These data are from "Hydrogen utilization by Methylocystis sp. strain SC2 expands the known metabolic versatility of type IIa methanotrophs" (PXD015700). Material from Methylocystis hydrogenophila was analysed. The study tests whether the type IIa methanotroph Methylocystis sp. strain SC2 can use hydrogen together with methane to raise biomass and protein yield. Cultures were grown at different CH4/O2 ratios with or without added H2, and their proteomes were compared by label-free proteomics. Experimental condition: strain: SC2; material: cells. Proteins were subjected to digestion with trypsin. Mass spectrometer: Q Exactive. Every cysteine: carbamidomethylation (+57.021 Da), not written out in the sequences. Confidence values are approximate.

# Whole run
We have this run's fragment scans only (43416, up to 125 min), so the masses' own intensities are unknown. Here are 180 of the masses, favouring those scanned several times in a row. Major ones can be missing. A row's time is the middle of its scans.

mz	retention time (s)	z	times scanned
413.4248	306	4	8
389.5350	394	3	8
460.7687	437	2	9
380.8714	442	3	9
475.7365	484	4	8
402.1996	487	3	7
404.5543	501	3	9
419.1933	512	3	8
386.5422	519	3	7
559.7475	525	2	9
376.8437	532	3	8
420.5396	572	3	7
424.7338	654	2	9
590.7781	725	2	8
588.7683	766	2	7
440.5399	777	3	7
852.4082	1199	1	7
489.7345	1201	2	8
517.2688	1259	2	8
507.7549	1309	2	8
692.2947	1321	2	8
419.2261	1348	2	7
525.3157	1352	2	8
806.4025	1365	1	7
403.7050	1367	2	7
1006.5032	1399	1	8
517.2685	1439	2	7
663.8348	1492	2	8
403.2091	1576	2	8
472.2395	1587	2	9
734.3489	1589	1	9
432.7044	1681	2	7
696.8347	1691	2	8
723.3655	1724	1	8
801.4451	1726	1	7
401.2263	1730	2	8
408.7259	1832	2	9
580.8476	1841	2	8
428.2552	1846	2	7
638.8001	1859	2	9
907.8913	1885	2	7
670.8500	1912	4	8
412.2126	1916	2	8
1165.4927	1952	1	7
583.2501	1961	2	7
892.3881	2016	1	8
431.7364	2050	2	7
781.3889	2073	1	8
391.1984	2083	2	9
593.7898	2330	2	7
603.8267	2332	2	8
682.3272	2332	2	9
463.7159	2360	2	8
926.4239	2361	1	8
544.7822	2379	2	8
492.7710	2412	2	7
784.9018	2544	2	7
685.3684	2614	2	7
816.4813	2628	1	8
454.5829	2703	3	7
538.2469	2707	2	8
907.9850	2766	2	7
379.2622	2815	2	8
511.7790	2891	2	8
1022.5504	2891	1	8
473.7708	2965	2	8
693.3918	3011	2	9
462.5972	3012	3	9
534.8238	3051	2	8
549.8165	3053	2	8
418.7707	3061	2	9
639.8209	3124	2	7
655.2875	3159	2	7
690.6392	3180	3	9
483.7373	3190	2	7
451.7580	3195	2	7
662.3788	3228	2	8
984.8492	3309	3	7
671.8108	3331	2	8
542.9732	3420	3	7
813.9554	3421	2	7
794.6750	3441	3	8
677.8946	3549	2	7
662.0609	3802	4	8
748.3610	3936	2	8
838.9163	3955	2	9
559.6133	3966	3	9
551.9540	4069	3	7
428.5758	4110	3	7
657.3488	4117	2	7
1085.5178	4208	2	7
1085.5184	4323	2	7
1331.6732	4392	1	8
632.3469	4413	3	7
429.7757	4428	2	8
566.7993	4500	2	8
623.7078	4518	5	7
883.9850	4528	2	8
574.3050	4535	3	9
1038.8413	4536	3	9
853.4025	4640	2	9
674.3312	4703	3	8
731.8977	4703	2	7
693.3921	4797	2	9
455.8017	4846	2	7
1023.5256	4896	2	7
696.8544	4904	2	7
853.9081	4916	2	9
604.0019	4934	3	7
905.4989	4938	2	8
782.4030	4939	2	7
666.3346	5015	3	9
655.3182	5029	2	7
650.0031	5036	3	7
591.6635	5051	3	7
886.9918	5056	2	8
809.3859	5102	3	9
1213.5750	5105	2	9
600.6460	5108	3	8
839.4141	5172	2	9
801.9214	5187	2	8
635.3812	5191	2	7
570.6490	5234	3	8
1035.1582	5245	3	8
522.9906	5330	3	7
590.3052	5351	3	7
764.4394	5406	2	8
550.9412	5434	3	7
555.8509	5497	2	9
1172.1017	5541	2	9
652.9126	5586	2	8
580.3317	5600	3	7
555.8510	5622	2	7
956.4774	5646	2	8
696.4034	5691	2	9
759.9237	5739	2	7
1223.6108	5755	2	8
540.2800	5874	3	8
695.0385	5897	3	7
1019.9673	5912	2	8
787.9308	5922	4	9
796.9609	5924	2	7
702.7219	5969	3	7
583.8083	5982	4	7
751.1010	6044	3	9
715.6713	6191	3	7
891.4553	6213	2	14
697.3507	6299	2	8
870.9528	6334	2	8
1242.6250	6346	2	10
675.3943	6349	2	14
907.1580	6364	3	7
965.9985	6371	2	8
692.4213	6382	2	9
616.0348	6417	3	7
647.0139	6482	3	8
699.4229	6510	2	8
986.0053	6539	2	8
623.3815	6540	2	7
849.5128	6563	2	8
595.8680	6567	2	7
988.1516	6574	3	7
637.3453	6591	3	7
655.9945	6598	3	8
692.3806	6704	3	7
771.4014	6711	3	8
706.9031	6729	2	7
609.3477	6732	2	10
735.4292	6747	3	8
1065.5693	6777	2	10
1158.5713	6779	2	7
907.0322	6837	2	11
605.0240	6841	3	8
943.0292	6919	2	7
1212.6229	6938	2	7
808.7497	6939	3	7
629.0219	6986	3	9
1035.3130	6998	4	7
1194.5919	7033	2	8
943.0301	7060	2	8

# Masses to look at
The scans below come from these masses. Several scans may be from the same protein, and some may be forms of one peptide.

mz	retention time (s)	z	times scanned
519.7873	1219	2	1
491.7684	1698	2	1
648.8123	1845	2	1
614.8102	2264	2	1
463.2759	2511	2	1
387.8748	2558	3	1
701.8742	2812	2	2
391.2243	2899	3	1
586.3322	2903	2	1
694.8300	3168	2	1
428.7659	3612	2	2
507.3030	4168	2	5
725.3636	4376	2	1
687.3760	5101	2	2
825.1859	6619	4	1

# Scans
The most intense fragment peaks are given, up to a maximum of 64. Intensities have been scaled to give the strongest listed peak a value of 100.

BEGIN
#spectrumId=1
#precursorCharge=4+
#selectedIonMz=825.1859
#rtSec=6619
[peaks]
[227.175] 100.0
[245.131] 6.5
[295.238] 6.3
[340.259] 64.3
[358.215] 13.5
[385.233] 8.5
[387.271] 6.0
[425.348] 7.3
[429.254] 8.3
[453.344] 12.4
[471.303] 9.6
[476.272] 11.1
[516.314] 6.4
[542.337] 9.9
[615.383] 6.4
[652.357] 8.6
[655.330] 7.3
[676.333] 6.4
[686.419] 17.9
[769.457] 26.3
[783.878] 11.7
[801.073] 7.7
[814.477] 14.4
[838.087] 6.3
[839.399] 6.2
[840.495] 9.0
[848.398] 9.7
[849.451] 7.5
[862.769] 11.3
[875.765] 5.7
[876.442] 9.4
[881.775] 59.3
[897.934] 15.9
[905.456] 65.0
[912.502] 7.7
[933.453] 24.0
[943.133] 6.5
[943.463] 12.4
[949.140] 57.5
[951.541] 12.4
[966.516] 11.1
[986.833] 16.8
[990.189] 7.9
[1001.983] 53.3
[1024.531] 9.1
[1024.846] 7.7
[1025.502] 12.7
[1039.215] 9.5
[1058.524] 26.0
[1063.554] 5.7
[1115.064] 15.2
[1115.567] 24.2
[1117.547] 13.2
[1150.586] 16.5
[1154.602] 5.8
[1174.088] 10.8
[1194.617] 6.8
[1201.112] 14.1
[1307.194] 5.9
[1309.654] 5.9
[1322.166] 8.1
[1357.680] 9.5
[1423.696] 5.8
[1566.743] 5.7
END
First choice: not identified

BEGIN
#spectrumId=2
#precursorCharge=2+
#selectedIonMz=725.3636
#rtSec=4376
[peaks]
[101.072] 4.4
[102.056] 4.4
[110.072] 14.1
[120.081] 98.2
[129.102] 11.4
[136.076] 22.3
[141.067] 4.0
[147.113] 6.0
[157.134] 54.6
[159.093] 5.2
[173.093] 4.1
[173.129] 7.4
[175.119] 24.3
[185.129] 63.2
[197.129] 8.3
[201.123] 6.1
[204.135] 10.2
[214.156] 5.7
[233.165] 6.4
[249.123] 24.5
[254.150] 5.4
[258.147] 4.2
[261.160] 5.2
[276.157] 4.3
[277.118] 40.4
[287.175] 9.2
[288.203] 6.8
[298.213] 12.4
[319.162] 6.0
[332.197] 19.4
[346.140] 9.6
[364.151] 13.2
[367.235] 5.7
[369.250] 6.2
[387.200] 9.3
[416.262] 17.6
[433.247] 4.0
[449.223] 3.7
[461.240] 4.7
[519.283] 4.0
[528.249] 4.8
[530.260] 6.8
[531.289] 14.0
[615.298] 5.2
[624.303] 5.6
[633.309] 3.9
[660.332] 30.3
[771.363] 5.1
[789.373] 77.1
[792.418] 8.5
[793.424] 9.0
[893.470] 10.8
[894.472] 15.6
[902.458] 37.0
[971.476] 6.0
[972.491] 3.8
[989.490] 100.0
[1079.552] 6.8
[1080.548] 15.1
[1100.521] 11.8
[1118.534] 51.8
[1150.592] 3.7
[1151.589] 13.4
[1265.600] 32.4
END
First choice: ALFESIEEDQIR
Reliability: 65%
Not ruled out: ALFESIEEDQLR (prob. 35%)
These differ only by I and L, which have the same mass.
Protein: 4-hydroxyphenylpyruvate dioxygenase (hppD, A0A3G8M8X4, Methylocystis rosea)
Assigned peaks, assuming the first: 101.072 imm Q; 102.056 imm E; 120.081 imm F; 157.134 a_2; 173.129 int. SI-CO; 175.119 y_1; 185.129 b_2; 201.123 int. SI; 233.165 int. LF-CO; 249.123 int. FE-CO; 261.160 int. LF; 277.118 int. FE; 288.203 y_2; 332.197 b_3; 346.140 int. FES-H2O; 364.151 int. FES; 416.262 y_3; 433.247 a_4; 461.240 b_4; 530.260 b_5-H2O; 531.289 y_4; 624.303 y_10-H2O++; 633.309 y_10++; 660.332 y_5; 771.363 y_6-H2O; 789.373 y_6; 902.458 y_7; 971.476 y_8-H2O; 989.490 y_8; 1100.521 y_9-H2O; 1118.534 y_9; 1265.600 y_10

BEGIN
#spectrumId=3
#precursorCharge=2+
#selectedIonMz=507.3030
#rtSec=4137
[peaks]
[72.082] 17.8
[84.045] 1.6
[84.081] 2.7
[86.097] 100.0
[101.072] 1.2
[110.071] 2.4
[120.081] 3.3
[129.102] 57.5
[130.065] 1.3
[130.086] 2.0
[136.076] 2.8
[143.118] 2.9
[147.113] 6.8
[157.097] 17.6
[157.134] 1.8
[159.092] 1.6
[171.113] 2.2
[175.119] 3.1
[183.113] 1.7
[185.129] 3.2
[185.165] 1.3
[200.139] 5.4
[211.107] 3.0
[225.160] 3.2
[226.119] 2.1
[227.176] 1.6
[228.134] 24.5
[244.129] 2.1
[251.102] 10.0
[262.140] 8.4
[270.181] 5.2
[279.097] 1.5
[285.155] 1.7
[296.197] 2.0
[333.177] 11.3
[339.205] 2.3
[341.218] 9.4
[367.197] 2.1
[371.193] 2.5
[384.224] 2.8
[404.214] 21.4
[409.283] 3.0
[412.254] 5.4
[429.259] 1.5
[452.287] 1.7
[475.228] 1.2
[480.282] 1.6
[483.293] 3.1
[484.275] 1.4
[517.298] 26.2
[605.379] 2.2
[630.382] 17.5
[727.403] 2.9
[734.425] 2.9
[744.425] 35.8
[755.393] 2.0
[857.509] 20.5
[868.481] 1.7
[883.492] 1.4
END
First choice: GVINILAADK
Reliability: 99%
Protein: a variant or close relative of DUF853 family protein (F7D13_04640, A0ABX6EMJ0, Methylocystis rosea)
Assigned peaks: 72.082 imm V; 84.081 imm K-NH3; 86.097 imm L/I; 129.102 a_2; 130.086 y_1-NH3; 147.113 y_1; 157.097 b_2; 157.134 int. LA-CO; 185.129 int. LA; 200.139 int. IN-CO; 227.176 int. IL; 228.134 int. IN; 244.129 y_2-H2O; 262.140 y_2; 270.181 b_3; 333.177 y_3; 341.218 int. INI; 367.197 b_4-NH3; 371.193 int. LAAD; 384.224 b_4; 404.214 y_4; 412.254 int. NILA; 429.259 y_8++; 480.282 b_5-NH3; 517.298 y_5; 630.382 y_6; 727.403 y_7-NH3; 744.425 y_7; 857.509 y_8

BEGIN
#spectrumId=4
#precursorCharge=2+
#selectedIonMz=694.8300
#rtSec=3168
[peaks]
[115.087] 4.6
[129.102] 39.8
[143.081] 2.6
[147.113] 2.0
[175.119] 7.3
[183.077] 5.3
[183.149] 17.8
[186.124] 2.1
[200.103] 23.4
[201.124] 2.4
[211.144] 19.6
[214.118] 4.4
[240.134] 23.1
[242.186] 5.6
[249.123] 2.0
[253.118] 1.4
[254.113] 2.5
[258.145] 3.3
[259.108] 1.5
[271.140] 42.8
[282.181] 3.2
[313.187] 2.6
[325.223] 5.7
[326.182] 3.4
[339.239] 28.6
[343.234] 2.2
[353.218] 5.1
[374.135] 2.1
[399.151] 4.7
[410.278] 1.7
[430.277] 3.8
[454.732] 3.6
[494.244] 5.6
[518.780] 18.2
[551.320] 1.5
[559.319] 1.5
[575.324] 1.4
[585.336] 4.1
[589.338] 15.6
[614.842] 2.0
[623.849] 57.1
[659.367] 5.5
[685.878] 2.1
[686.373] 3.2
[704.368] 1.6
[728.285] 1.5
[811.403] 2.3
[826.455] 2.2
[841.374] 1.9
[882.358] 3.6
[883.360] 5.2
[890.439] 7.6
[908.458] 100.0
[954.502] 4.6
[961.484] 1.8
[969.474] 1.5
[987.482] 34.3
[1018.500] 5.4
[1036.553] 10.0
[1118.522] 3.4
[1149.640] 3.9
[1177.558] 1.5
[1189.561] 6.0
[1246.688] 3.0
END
First choice: AQAMPGEDPMTLK
Reliability: 99%
Protein: SDR family NAD(P)-dependent oxidoreductase (F7D13_02800, A0ABX6EDX6, Methylocystis rosea)
Assigned peaks: 129.102 y_1-H2O; 147.113 y_1; 183.077 b_2-NH3; 200.103 b_2; 242.186 y_2-H2O; 254.113 b_3-NH3; 271.140 b_3; 343.234 y_3-H2O; 399.151 int. PGED; 494.244 y_9++; 589.338 y_5; 704.368 y_6; 969.474 y_9-H2O; 987.482 y_9; 1118.522 y_10; 1189.561 y_11

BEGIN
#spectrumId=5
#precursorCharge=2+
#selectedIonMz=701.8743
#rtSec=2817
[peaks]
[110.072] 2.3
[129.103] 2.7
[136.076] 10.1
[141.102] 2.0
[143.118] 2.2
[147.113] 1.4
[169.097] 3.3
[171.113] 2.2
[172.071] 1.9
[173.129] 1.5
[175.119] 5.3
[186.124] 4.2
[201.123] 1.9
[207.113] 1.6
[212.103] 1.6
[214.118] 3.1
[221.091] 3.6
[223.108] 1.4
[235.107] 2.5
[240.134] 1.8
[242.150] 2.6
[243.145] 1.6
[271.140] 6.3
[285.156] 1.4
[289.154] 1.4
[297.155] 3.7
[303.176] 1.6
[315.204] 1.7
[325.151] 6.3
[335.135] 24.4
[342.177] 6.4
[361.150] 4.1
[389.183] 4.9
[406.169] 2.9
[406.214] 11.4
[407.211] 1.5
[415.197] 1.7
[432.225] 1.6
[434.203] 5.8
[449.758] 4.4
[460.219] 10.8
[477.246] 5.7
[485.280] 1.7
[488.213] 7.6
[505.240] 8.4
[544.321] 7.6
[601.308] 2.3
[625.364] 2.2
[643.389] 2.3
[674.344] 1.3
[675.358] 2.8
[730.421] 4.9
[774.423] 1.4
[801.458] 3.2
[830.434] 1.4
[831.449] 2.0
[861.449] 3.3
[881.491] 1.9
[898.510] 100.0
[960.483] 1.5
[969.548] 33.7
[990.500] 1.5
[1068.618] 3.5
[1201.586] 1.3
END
First choice: YGNVAPASVGAIQR
Reliability: 99%
Protein: DUF853 family protein (F7D13_04640, A0ABX6EMJ0, Methylocystis rosea)
Assigned peaks: 136.076 imm Y; 141.102 int. AP-CO; 143.118 int. VA-CO; 169.097 int. AP; 171.113 int. VA; 172.071 int. GN; 175.119 y_1; 186.124 int. NV-CO; 214.118 int. NV; 221.091 b_2; 240.134 int. APA; 242.150 int. IQ; 271.140 int. GNV; 285.156 int. NVA; 303.176 y_2; 335.135 b_3; 342.177 int. GNVA; 434.203 b_4; 449.758 y_9++; 477.246 a_5; 485.280 y_10++; 488.213 b_5-NH3; 505.240 b_5; 544.321 y_5; 643.389 y_6; 730.421 y_7; 801.458 y_8; 881.491 y_9-NH3; 898.510 y_9; 969.548 y_10; 1068.618 y_11

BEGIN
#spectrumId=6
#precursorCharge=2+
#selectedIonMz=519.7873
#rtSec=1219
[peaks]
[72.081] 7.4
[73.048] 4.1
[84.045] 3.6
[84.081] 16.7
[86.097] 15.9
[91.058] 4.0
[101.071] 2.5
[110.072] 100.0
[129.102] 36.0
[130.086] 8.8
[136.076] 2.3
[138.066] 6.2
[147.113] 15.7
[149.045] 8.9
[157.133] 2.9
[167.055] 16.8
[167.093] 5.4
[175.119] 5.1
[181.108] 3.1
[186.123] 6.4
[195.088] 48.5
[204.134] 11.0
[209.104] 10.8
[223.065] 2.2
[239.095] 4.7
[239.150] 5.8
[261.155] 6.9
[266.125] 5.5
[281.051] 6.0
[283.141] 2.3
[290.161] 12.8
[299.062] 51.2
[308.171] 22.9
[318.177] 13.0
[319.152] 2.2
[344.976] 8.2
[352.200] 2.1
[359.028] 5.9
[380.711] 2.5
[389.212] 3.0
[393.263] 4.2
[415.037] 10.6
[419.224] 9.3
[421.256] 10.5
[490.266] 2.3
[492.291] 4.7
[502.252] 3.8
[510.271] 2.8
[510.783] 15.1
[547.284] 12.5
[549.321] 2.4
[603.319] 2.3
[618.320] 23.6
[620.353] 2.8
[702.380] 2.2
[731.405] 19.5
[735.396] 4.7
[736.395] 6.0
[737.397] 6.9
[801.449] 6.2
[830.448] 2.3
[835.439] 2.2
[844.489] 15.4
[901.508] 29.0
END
First choice: HGLIAGATGGGK
Reliability: 99%
Protein: DUF853 family protein (F7D13_04640, A0ABX6EMJ0, Methylocystis rosea)
Assigned peaks: 84.081 imm K-NH3; 86.097 imm L/I; 110.072 imm H; 129.102 y_1-H2O; 130.086 y_1-NH3; 147.113 y_1; 167.093 a_2; 186.123 y_2-H2O; 195.088 b_2; 204.134 y_2; 261.155 y_3; 290.161 b_3-H2O; 308.171 b_3; 318.177 y_4; 352.200 b_8-H2O++; 380.711 b_9-H2O++; 393.263 a_4; 419.224 y_5; 421.256 b_4; 490.266 y_6; 492.291 b_5; 510.783 precursor-H2O++; 547.284 y_7; 618.320 y_8; 620.353 b_7; 731.405 y_9; 835.439 b_10; 844.489 y_10; 901.508 y_11

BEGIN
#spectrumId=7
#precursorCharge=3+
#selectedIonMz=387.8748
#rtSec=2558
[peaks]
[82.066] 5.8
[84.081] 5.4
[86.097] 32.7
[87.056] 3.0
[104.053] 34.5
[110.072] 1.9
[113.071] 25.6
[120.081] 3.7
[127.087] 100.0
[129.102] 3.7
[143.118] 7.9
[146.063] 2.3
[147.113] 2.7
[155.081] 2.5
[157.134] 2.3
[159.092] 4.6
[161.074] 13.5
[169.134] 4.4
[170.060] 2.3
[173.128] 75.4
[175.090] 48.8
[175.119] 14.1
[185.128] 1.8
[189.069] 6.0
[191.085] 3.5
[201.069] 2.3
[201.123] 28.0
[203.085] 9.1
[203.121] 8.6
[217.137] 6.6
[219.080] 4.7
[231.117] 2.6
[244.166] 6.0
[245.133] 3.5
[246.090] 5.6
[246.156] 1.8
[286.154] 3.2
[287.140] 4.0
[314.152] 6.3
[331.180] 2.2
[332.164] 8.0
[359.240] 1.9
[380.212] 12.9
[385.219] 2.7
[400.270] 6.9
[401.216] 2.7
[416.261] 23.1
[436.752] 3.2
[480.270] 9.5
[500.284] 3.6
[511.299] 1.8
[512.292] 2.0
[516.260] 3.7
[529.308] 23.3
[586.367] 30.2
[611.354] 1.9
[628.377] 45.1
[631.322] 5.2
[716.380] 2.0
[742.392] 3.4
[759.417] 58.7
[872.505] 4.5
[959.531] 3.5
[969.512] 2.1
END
First choice: AMSLMVERPK
Reliability: 99%
Protein: a variant or close relative of N-acetylmuramic acid 6-phosphate etherase (EHO51_17360, A0A3G8MA03, Methylocystis rosea)
Assigned peaks: 84.081 imm K-NH3; 86.097 imm L/I; 104.053 imm M; 129.102 y_1-H2O; 147.113 y_1; 173.128 int. SL-CO; 175.090 a_2; 191.085 int. MS-CO; 201.069 int. MS-H2O; 201.123 int. SL; 203.085 b_2; 203.121 int. MV-CO; 217.137 int. LM-CO; 219.080 int. MS; 231.117 int. MV; 244.166 y_2; 245.133 int. LM; 314.152 int. MSL-H2O; 332.164 int. MSL; 380.212 y_6++; 385.219 int. VER; 400.270 y_3; 436.752 y_7++; 480.270 y_8++; 511.299 y_4-H2O; 516.260 int. MVER; 529.308 y_4; 611.354 y_5-NH3; 628.377 y_5; 742.392 y_6-NH3; 759.417 y_6; 872.505 y_7; 959.531 y_8

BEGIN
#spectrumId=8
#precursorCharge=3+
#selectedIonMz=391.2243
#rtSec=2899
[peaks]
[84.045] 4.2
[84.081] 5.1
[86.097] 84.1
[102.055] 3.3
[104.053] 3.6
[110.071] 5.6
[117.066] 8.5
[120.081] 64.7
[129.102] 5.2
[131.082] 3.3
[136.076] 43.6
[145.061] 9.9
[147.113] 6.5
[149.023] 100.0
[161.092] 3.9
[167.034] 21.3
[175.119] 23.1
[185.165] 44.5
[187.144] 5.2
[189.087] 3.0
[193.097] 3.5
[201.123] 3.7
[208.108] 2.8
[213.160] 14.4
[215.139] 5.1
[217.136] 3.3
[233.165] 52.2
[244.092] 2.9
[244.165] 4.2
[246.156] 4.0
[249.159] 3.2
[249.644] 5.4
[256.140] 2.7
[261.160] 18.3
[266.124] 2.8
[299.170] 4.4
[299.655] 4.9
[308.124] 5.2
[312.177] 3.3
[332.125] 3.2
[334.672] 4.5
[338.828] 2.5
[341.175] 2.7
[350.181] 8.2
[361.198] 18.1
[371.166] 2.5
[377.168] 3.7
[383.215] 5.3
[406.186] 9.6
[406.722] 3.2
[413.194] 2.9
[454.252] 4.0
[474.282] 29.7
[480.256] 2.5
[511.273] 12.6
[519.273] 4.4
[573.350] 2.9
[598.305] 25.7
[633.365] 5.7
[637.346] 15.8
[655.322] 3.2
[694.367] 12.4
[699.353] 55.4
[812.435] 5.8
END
First choice: VLFITSGAAHR
Reliability: 99%
Protein: SDR family NAD(P)-dependent oxidoreductase (F7D13_02800, A0ABX6EDX6, Methylocystis rosea)
Assigned peaks: 86.097 imm L/I; 110.071 imm H; 117.066 int. SG-CO; 120.081 imm F; 145.061 int. SG; 161.092 int. TS-CO; 175.119 y_1; 185.165 a_2; 187.144 int. IT-CO; 189.087 int. TS; 213.160 b_2; 215.139 int. IT; 233.165 int. LF-CO; 256.140 y_5++; 261.160 int. LF; 299.655 y_6++; 312.177 y_2; 341.175 y_7-H2O++; 350.181 y_7++; 383.215 y_3; 406.722 y_8++; 454.252 y_4; 480.256 y_9++; 511.273 y_5; 598.305 y_6; 699.353 y_7; 812.435 y_8

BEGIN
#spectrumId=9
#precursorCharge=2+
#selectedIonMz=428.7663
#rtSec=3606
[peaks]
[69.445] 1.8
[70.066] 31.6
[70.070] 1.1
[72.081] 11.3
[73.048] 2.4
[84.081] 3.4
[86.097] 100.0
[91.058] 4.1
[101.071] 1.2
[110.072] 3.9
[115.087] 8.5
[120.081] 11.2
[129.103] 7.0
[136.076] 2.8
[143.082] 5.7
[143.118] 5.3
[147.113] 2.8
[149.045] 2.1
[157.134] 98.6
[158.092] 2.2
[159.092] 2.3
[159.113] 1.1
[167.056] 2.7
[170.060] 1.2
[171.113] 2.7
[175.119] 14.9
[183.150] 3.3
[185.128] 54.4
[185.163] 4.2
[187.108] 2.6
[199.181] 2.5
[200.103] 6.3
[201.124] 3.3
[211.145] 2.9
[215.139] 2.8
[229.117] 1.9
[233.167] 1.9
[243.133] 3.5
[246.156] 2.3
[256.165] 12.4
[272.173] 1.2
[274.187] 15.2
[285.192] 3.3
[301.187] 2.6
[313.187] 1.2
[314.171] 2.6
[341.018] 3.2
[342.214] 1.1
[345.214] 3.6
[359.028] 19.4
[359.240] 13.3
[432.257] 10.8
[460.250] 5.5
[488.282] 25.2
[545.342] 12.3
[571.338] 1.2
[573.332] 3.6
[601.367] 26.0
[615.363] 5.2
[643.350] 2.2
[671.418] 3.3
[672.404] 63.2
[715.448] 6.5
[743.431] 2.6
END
First choice: ALALELAR
Reliability: 99%
Protein: SDR family NAD(P)-dependent oxidoreductase (F7D13_02800, A0ABX6EDX6, Methylocystis rosea)
Assigned peaks: 86.097 imm L/I; 157.134 a_2; 158.092 y_1-NH3; 175.119 y_1; 185.128 b_2; 215.139 int. LE-CO; 243.133 int. LE; 246.156 y_2; 256.165 b_3; 301.187 y_5++; 314.171 int. ALE; 342.214 y_3-NH3; 359.240 y_3; 488.282 y_4; 601.367 y_5; 672.404 y_6

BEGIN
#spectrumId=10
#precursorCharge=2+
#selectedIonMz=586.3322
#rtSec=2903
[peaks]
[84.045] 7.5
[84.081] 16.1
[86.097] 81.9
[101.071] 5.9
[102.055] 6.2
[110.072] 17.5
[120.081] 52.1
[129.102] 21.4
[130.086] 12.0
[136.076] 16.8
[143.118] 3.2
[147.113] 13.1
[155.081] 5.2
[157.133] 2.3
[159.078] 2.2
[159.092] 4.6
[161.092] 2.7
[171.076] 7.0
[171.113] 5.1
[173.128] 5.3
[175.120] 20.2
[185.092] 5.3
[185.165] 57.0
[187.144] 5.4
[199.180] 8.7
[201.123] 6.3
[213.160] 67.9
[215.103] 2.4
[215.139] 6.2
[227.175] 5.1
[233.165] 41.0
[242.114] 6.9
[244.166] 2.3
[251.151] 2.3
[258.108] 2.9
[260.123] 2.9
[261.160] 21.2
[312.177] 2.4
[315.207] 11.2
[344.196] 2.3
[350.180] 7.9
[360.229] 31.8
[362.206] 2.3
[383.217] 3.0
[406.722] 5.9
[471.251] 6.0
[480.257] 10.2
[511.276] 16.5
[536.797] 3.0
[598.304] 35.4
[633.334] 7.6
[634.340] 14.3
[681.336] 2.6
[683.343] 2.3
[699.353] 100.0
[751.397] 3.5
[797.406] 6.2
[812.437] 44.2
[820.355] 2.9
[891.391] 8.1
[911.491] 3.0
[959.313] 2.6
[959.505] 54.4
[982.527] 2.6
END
The same neutral mass as scan 8, at another charge and at about the same time. Shared peaks include that scan's y_3, y_5, y_6, y_7, y_7++, y_8, y_8++ and y_9++.
First choice: VLFITSGAAHR
Reliability: 99%
Protein: SDR family NAD(P)-dependent oxidoreductase (F7D13_02800, A0ABX6EDX6, Methylocystis rosea)
Assigned peaks: 86.097 imm L/I; 110.072 imm H; 120.081 imm F; 175.120 y_1; 185.165 a_2; 187.144 int. IT-CO; 213.160 b_2; 215.139 int. IT; 233.165 int. LF-CO; 261.160 int. LF; 312.177 y_2; 344.196 int. FIT-H2O; 350.180 y_7++; 360.229 b_3; 362.206 int. FIT; 383.217 y_3; 406.722 y_8++; 471.251 y_9-H2O++; 480.257 y_9++; 511.276 y_5; 536.797 y_10++; 598.304 y_6; 699.353 y_7; 812.437 y_8; 959.505 y_9

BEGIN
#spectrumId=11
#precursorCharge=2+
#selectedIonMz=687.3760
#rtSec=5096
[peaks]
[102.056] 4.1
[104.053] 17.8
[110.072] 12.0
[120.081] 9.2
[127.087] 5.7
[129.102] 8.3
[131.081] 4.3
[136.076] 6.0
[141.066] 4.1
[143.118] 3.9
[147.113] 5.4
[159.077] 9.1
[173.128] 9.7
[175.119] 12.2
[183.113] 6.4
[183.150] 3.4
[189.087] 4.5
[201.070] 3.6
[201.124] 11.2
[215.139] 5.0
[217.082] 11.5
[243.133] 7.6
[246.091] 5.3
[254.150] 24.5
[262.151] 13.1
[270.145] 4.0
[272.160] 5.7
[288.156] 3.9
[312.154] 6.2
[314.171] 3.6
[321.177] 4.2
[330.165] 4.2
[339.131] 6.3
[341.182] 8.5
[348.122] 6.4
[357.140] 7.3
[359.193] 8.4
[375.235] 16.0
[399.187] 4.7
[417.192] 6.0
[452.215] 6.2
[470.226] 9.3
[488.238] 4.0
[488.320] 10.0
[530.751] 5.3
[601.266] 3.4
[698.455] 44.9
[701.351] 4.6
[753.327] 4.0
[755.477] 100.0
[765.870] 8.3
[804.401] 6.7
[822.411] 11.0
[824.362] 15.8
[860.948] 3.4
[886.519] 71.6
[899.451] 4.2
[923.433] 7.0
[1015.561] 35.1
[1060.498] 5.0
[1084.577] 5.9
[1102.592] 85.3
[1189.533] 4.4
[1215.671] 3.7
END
First choice: ASISEMGPLLLSR
Reliability: 99%
Protein: DUF853 family protein (F7D13_04640, A0ABX6EMJ0, Methylocystis rosea)
Assigned peaks: 102.056 imm E; 104.053 imm M; 131.081 a_2; 141.066 b_2-H2O; 159.077 b_2; 173.128 int. SI-CO; 175.119 y_1; 183.113 int. SI-H2O; 189.087 int. SE-CO; 201.124 int. SI; 217.082 int. SE; 254.150 b_3-H2O; 262.151 y_2; 270.145 int. SIS-H2O; 272.160 b_3; 288.156 int. SIS; 312.154 int. ISE-H2O; 330.165 int. ISE; 341.182 b_4-H2O; 348.122 int. SEM; 359.193 b_4; 375.235 y_3; 470.226 b_5-H2O; 488.238 b_5; 488.320 y_4; 601.266 b_6-H2O; 698.455 y_6; 755.477 y_7; 886.519 y_8; 1015.561 y_9; 1084.577 y_10-H2O; 1102.592 y_10; 1215.671 y_11

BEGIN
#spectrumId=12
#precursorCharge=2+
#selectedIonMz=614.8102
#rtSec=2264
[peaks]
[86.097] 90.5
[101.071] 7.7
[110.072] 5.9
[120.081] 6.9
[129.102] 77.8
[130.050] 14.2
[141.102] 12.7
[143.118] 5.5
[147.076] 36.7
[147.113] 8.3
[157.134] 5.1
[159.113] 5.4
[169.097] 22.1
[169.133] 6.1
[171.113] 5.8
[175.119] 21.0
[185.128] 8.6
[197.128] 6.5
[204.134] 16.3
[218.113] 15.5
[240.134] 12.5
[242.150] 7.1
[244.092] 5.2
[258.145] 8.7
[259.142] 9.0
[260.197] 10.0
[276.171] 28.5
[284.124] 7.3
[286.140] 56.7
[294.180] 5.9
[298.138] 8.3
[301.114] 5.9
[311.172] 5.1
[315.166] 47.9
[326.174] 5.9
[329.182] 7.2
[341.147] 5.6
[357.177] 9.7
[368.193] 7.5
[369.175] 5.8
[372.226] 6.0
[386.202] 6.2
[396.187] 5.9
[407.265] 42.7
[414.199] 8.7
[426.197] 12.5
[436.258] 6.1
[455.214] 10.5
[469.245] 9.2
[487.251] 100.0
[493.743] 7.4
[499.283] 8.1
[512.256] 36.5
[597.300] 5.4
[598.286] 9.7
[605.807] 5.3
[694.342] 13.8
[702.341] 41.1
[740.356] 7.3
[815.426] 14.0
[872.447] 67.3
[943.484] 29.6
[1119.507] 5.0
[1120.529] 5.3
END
First choice: GDLAGLSQPGEGK
Reliability: 99%
Protein: DUF853 family protein (F7D13_04640, A0ABX6EMJ0, Methylocystis rosea)
Assigned peaks: 86.097 imm L/I; 101.071 imm Q; 129.102 y_1-H2O; 143.118 int. GL-CO; 147.113 y_1; 157.134 int. LA-CO; 171.113 int. GL; 185.128 int. LA; 204.134 y_2; 242.150 int. LAG; 244.092 int. GEG; 258.145 a_3; 284.124 int. PGE; 286.140 b_3; 315.166 y_3-H2O; 329.182 a_4; 341.147 int. PGEG; 357.177 b_4; 386.202 a_5; 396.187 b_5-H2O; 414.199 b_5; 469.245 y_5-H2O; 487.251 y_5; 597.300 y_6-H2O; 598.286 y_6-NH3; 605.807 precursor-H2O++; 702.341 y_7; 815.426 y_8; 872.447 y_9; 943.484 y_10

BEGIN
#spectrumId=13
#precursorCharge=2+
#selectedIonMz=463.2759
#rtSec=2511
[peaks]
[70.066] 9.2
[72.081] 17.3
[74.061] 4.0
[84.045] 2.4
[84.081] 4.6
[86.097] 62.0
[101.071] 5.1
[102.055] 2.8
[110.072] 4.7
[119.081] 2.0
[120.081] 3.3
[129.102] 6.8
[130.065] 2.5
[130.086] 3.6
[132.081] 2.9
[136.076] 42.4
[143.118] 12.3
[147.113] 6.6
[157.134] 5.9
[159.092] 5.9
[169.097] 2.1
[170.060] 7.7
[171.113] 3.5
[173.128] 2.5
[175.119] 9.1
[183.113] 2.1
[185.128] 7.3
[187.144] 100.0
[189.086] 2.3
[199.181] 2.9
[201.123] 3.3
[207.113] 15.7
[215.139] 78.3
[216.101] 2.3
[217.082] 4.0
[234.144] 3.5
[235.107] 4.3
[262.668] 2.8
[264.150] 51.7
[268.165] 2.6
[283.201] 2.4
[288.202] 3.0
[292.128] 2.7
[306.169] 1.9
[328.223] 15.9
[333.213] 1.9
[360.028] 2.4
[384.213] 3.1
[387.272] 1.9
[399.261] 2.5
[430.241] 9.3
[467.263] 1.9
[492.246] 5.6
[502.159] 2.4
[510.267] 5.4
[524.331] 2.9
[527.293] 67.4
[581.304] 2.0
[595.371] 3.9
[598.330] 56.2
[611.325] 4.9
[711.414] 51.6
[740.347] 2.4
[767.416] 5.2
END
First choice: TLIAPPSAR
Reliability: 99%
Protein: DUF853 family protein (F7D13_04640, A0ABX6EMJ0, Methylocystis rosea)
Assigned peaks: 70.066 imm P; 74.061 a_1; 86.097 imm L/I; 157.134 int. IA-CO; 169.097 int. AP; 175.119 y_1; 185.128 int. IA; 187.144 a_2; 207.113 y_4-NH3++; 215.139 b_2; 264.150 y_5++; 328.223 b_3; 399.261 b_4; 430.241 y_4; 510.267 y_5-NH3; 527.293 y_5; 581.304 y_6-NH3; 598.330 y_6; 711.414 y_7
Another precursor seems to contribute: YAGLSEGDAHVIR, 3+, precursor 463.24. Ions: 235.107 b_2; 288.202 y_2; 292.128 b_3; 387.272 y_3; 492.246 b_5; 524.331 y_4; 595.371 y_5; 767.416 y_7

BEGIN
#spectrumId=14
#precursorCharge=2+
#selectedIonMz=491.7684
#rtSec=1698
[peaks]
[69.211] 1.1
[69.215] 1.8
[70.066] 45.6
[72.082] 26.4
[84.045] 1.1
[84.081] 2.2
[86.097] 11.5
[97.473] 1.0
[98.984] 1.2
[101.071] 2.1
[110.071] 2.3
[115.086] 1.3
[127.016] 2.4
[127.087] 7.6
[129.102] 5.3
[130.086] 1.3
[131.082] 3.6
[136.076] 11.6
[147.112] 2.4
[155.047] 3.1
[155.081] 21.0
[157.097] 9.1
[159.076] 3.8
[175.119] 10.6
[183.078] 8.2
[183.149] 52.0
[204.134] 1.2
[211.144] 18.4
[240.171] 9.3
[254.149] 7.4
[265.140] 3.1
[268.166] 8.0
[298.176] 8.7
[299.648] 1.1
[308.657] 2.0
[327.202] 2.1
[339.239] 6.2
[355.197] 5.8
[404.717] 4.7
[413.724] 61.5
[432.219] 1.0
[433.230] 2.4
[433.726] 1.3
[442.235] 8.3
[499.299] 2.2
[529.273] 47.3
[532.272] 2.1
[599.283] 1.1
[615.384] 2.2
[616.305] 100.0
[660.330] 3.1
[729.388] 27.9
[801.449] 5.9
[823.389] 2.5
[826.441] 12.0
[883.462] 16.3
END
First choice: VGPISPQER
Reliability: 99%
Protein: DUF853 family protein (F7D13_04640, A0ABX6EMJ0, Methylocystis rosea)
Assigned peaks: 70.066 imm P; 72.082 imm V; 84.045 imm E-H2O; 86.097 imm L/I; 101.071 imm Q; 127.087 int. GP-CO; 129.102 a_2; 155.081 int. GP; 157.097 b_2; 175.119 y_1; 183.149 int. PI-CO; 211.144 int. PI; 254.149 b_3; 265.140 y_4++; 268.166 int. GPI; 298.176 int. PIS; 299.648 y_5-H2O++; 308.657 y_5++; 355.197 int. GPIS; 404.717 y_7-H2O++; 413.724 y_7++; 432.219 y_3; 433.230 y_8-H2O++; 433.726 y_8-NH3++; 442.235 y_8++; 529.273 y_4; 599.283 y_5-NH3; 616.305 y_5; 729.388 y_6; 826.441 y_7; 883.462 y_8

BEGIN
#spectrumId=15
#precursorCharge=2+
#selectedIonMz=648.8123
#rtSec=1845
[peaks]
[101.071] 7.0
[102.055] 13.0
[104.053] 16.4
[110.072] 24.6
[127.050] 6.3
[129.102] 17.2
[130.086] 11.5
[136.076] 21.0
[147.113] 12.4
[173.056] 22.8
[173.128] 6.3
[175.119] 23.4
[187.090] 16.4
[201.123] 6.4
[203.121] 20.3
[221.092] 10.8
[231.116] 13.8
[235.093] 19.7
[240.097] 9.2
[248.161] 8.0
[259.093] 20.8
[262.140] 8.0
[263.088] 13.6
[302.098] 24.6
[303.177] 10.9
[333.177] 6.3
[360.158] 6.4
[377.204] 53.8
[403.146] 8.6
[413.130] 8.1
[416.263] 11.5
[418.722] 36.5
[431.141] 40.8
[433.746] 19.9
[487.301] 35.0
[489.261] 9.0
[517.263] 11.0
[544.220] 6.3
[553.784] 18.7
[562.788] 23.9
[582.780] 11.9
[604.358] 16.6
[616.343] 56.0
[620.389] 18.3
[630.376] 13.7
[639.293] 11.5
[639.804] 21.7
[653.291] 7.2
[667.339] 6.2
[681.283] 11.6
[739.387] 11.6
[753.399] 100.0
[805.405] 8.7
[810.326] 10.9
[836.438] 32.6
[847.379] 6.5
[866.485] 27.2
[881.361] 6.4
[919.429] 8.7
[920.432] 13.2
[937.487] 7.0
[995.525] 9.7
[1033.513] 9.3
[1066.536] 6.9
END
First choice: GDEEIHEALQR
Reliability: 99%
Protein: N-acetylmuramic acid 6-phosphate etherase (EHO51_17360, A0A3G8MA03, Methylocystis rosea)
Assigned peaks: 101.071 imm Q; 102.055 imm E; 110.072 imm H; 173.056 b_2; 175.119 y_1; 259.093 int. EE; 302.098 b_3; 303.177 y_2; 377.204 y_6++; 403.146 a_4; 413.130 b_4-H2O; 416.263 y_3; 431.141 b_4; 433.746 y_7++; 487.301 y_4; 489.261 y_8-H2O++; 544.220 b_5; 553.784 y_9-H2O++; 562.788 y_9++; 616.343 y_5; 639.804 precursor-H2O++; 653.291 a_6; 681.283 b_6; 753.399 y_6; 810.326 b_7; 866.485 y_7; 881.361 b_8; 995.525 y_8

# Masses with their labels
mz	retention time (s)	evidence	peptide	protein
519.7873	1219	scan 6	HGLIAGATGGGK	DUF853 family protein (A0ABX6EMJ0)
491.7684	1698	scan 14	VGPISPQER	DUF853 family protein (A0ABX6EMJ0)
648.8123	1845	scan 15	GDEEIHEALQR	N-acetylmuramic acid 6-phosphate etherase (A0A3G8MA03)
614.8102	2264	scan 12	GDLAGLSQPGEGK	DUF853 family protein (A0ABX6EMJ0)
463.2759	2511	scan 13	TLIAPPSAR	DUF853 family protein (A0ABX6EMJ0)
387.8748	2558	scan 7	AMSLMVERPK	a variant or close relative of N-acetylmuramic acid 6-phosphate etherase (A0A3G8MA03)
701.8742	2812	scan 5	YGNVAPASVGAIQR	DUF853 family protein (A0ABX6EMJ0)
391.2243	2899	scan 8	VLFITSGAAHR	SDR family NAD(P)-dependent oxidoreductase (A0ABX6EDX6)
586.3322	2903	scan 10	VLFITSGAAHR	SDR family NAD(P)-dependent oxidoreductase (A0ABX6EDX6)
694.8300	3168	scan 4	AQAMPGEDPMTLK	SDR family NAD(P)-dependent oxidoreductase (A0ABX6EDX6)
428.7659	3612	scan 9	ALALELAR	SDR family NAD(P)-dependent oxidoreductase (A0ABX6EDX6)
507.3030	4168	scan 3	GVINILAADK	a variant or close relative of DUF853 family protein (A0ABX6EMJ0)
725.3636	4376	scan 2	ALFESIEEDQIR (I or L uncertain)	hppD
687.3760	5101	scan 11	ASISEMGPLLLSR	DUF853 family protein (A0ABX6EMJ0)
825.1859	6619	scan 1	unassigned	-

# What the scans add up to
- Scans 3, 5, 6, 11, 12, 13 and 14: 7 peptides of DUF853 family protein (F7D13_04640, A0ABX6EMJ0, Methylocystis rosea) or of its close relatives.
- Scans 4, 8, 9 and 10: 3 peptides of SDR family NAD(P)-dependent oxidoreductase (F7D13_02800, A0ABX6EDX6, Methylocystis rosea). These scans cover residues 16-23, 133-143 and 192-204 of its 242 residues.
- Scans 7 and 15: 2 peptides of N-acetylmuramic acid 6-phosphate etherase (EHO51_17360, A0A3G8MA03, Methylocystis rosea) or of its close relatives.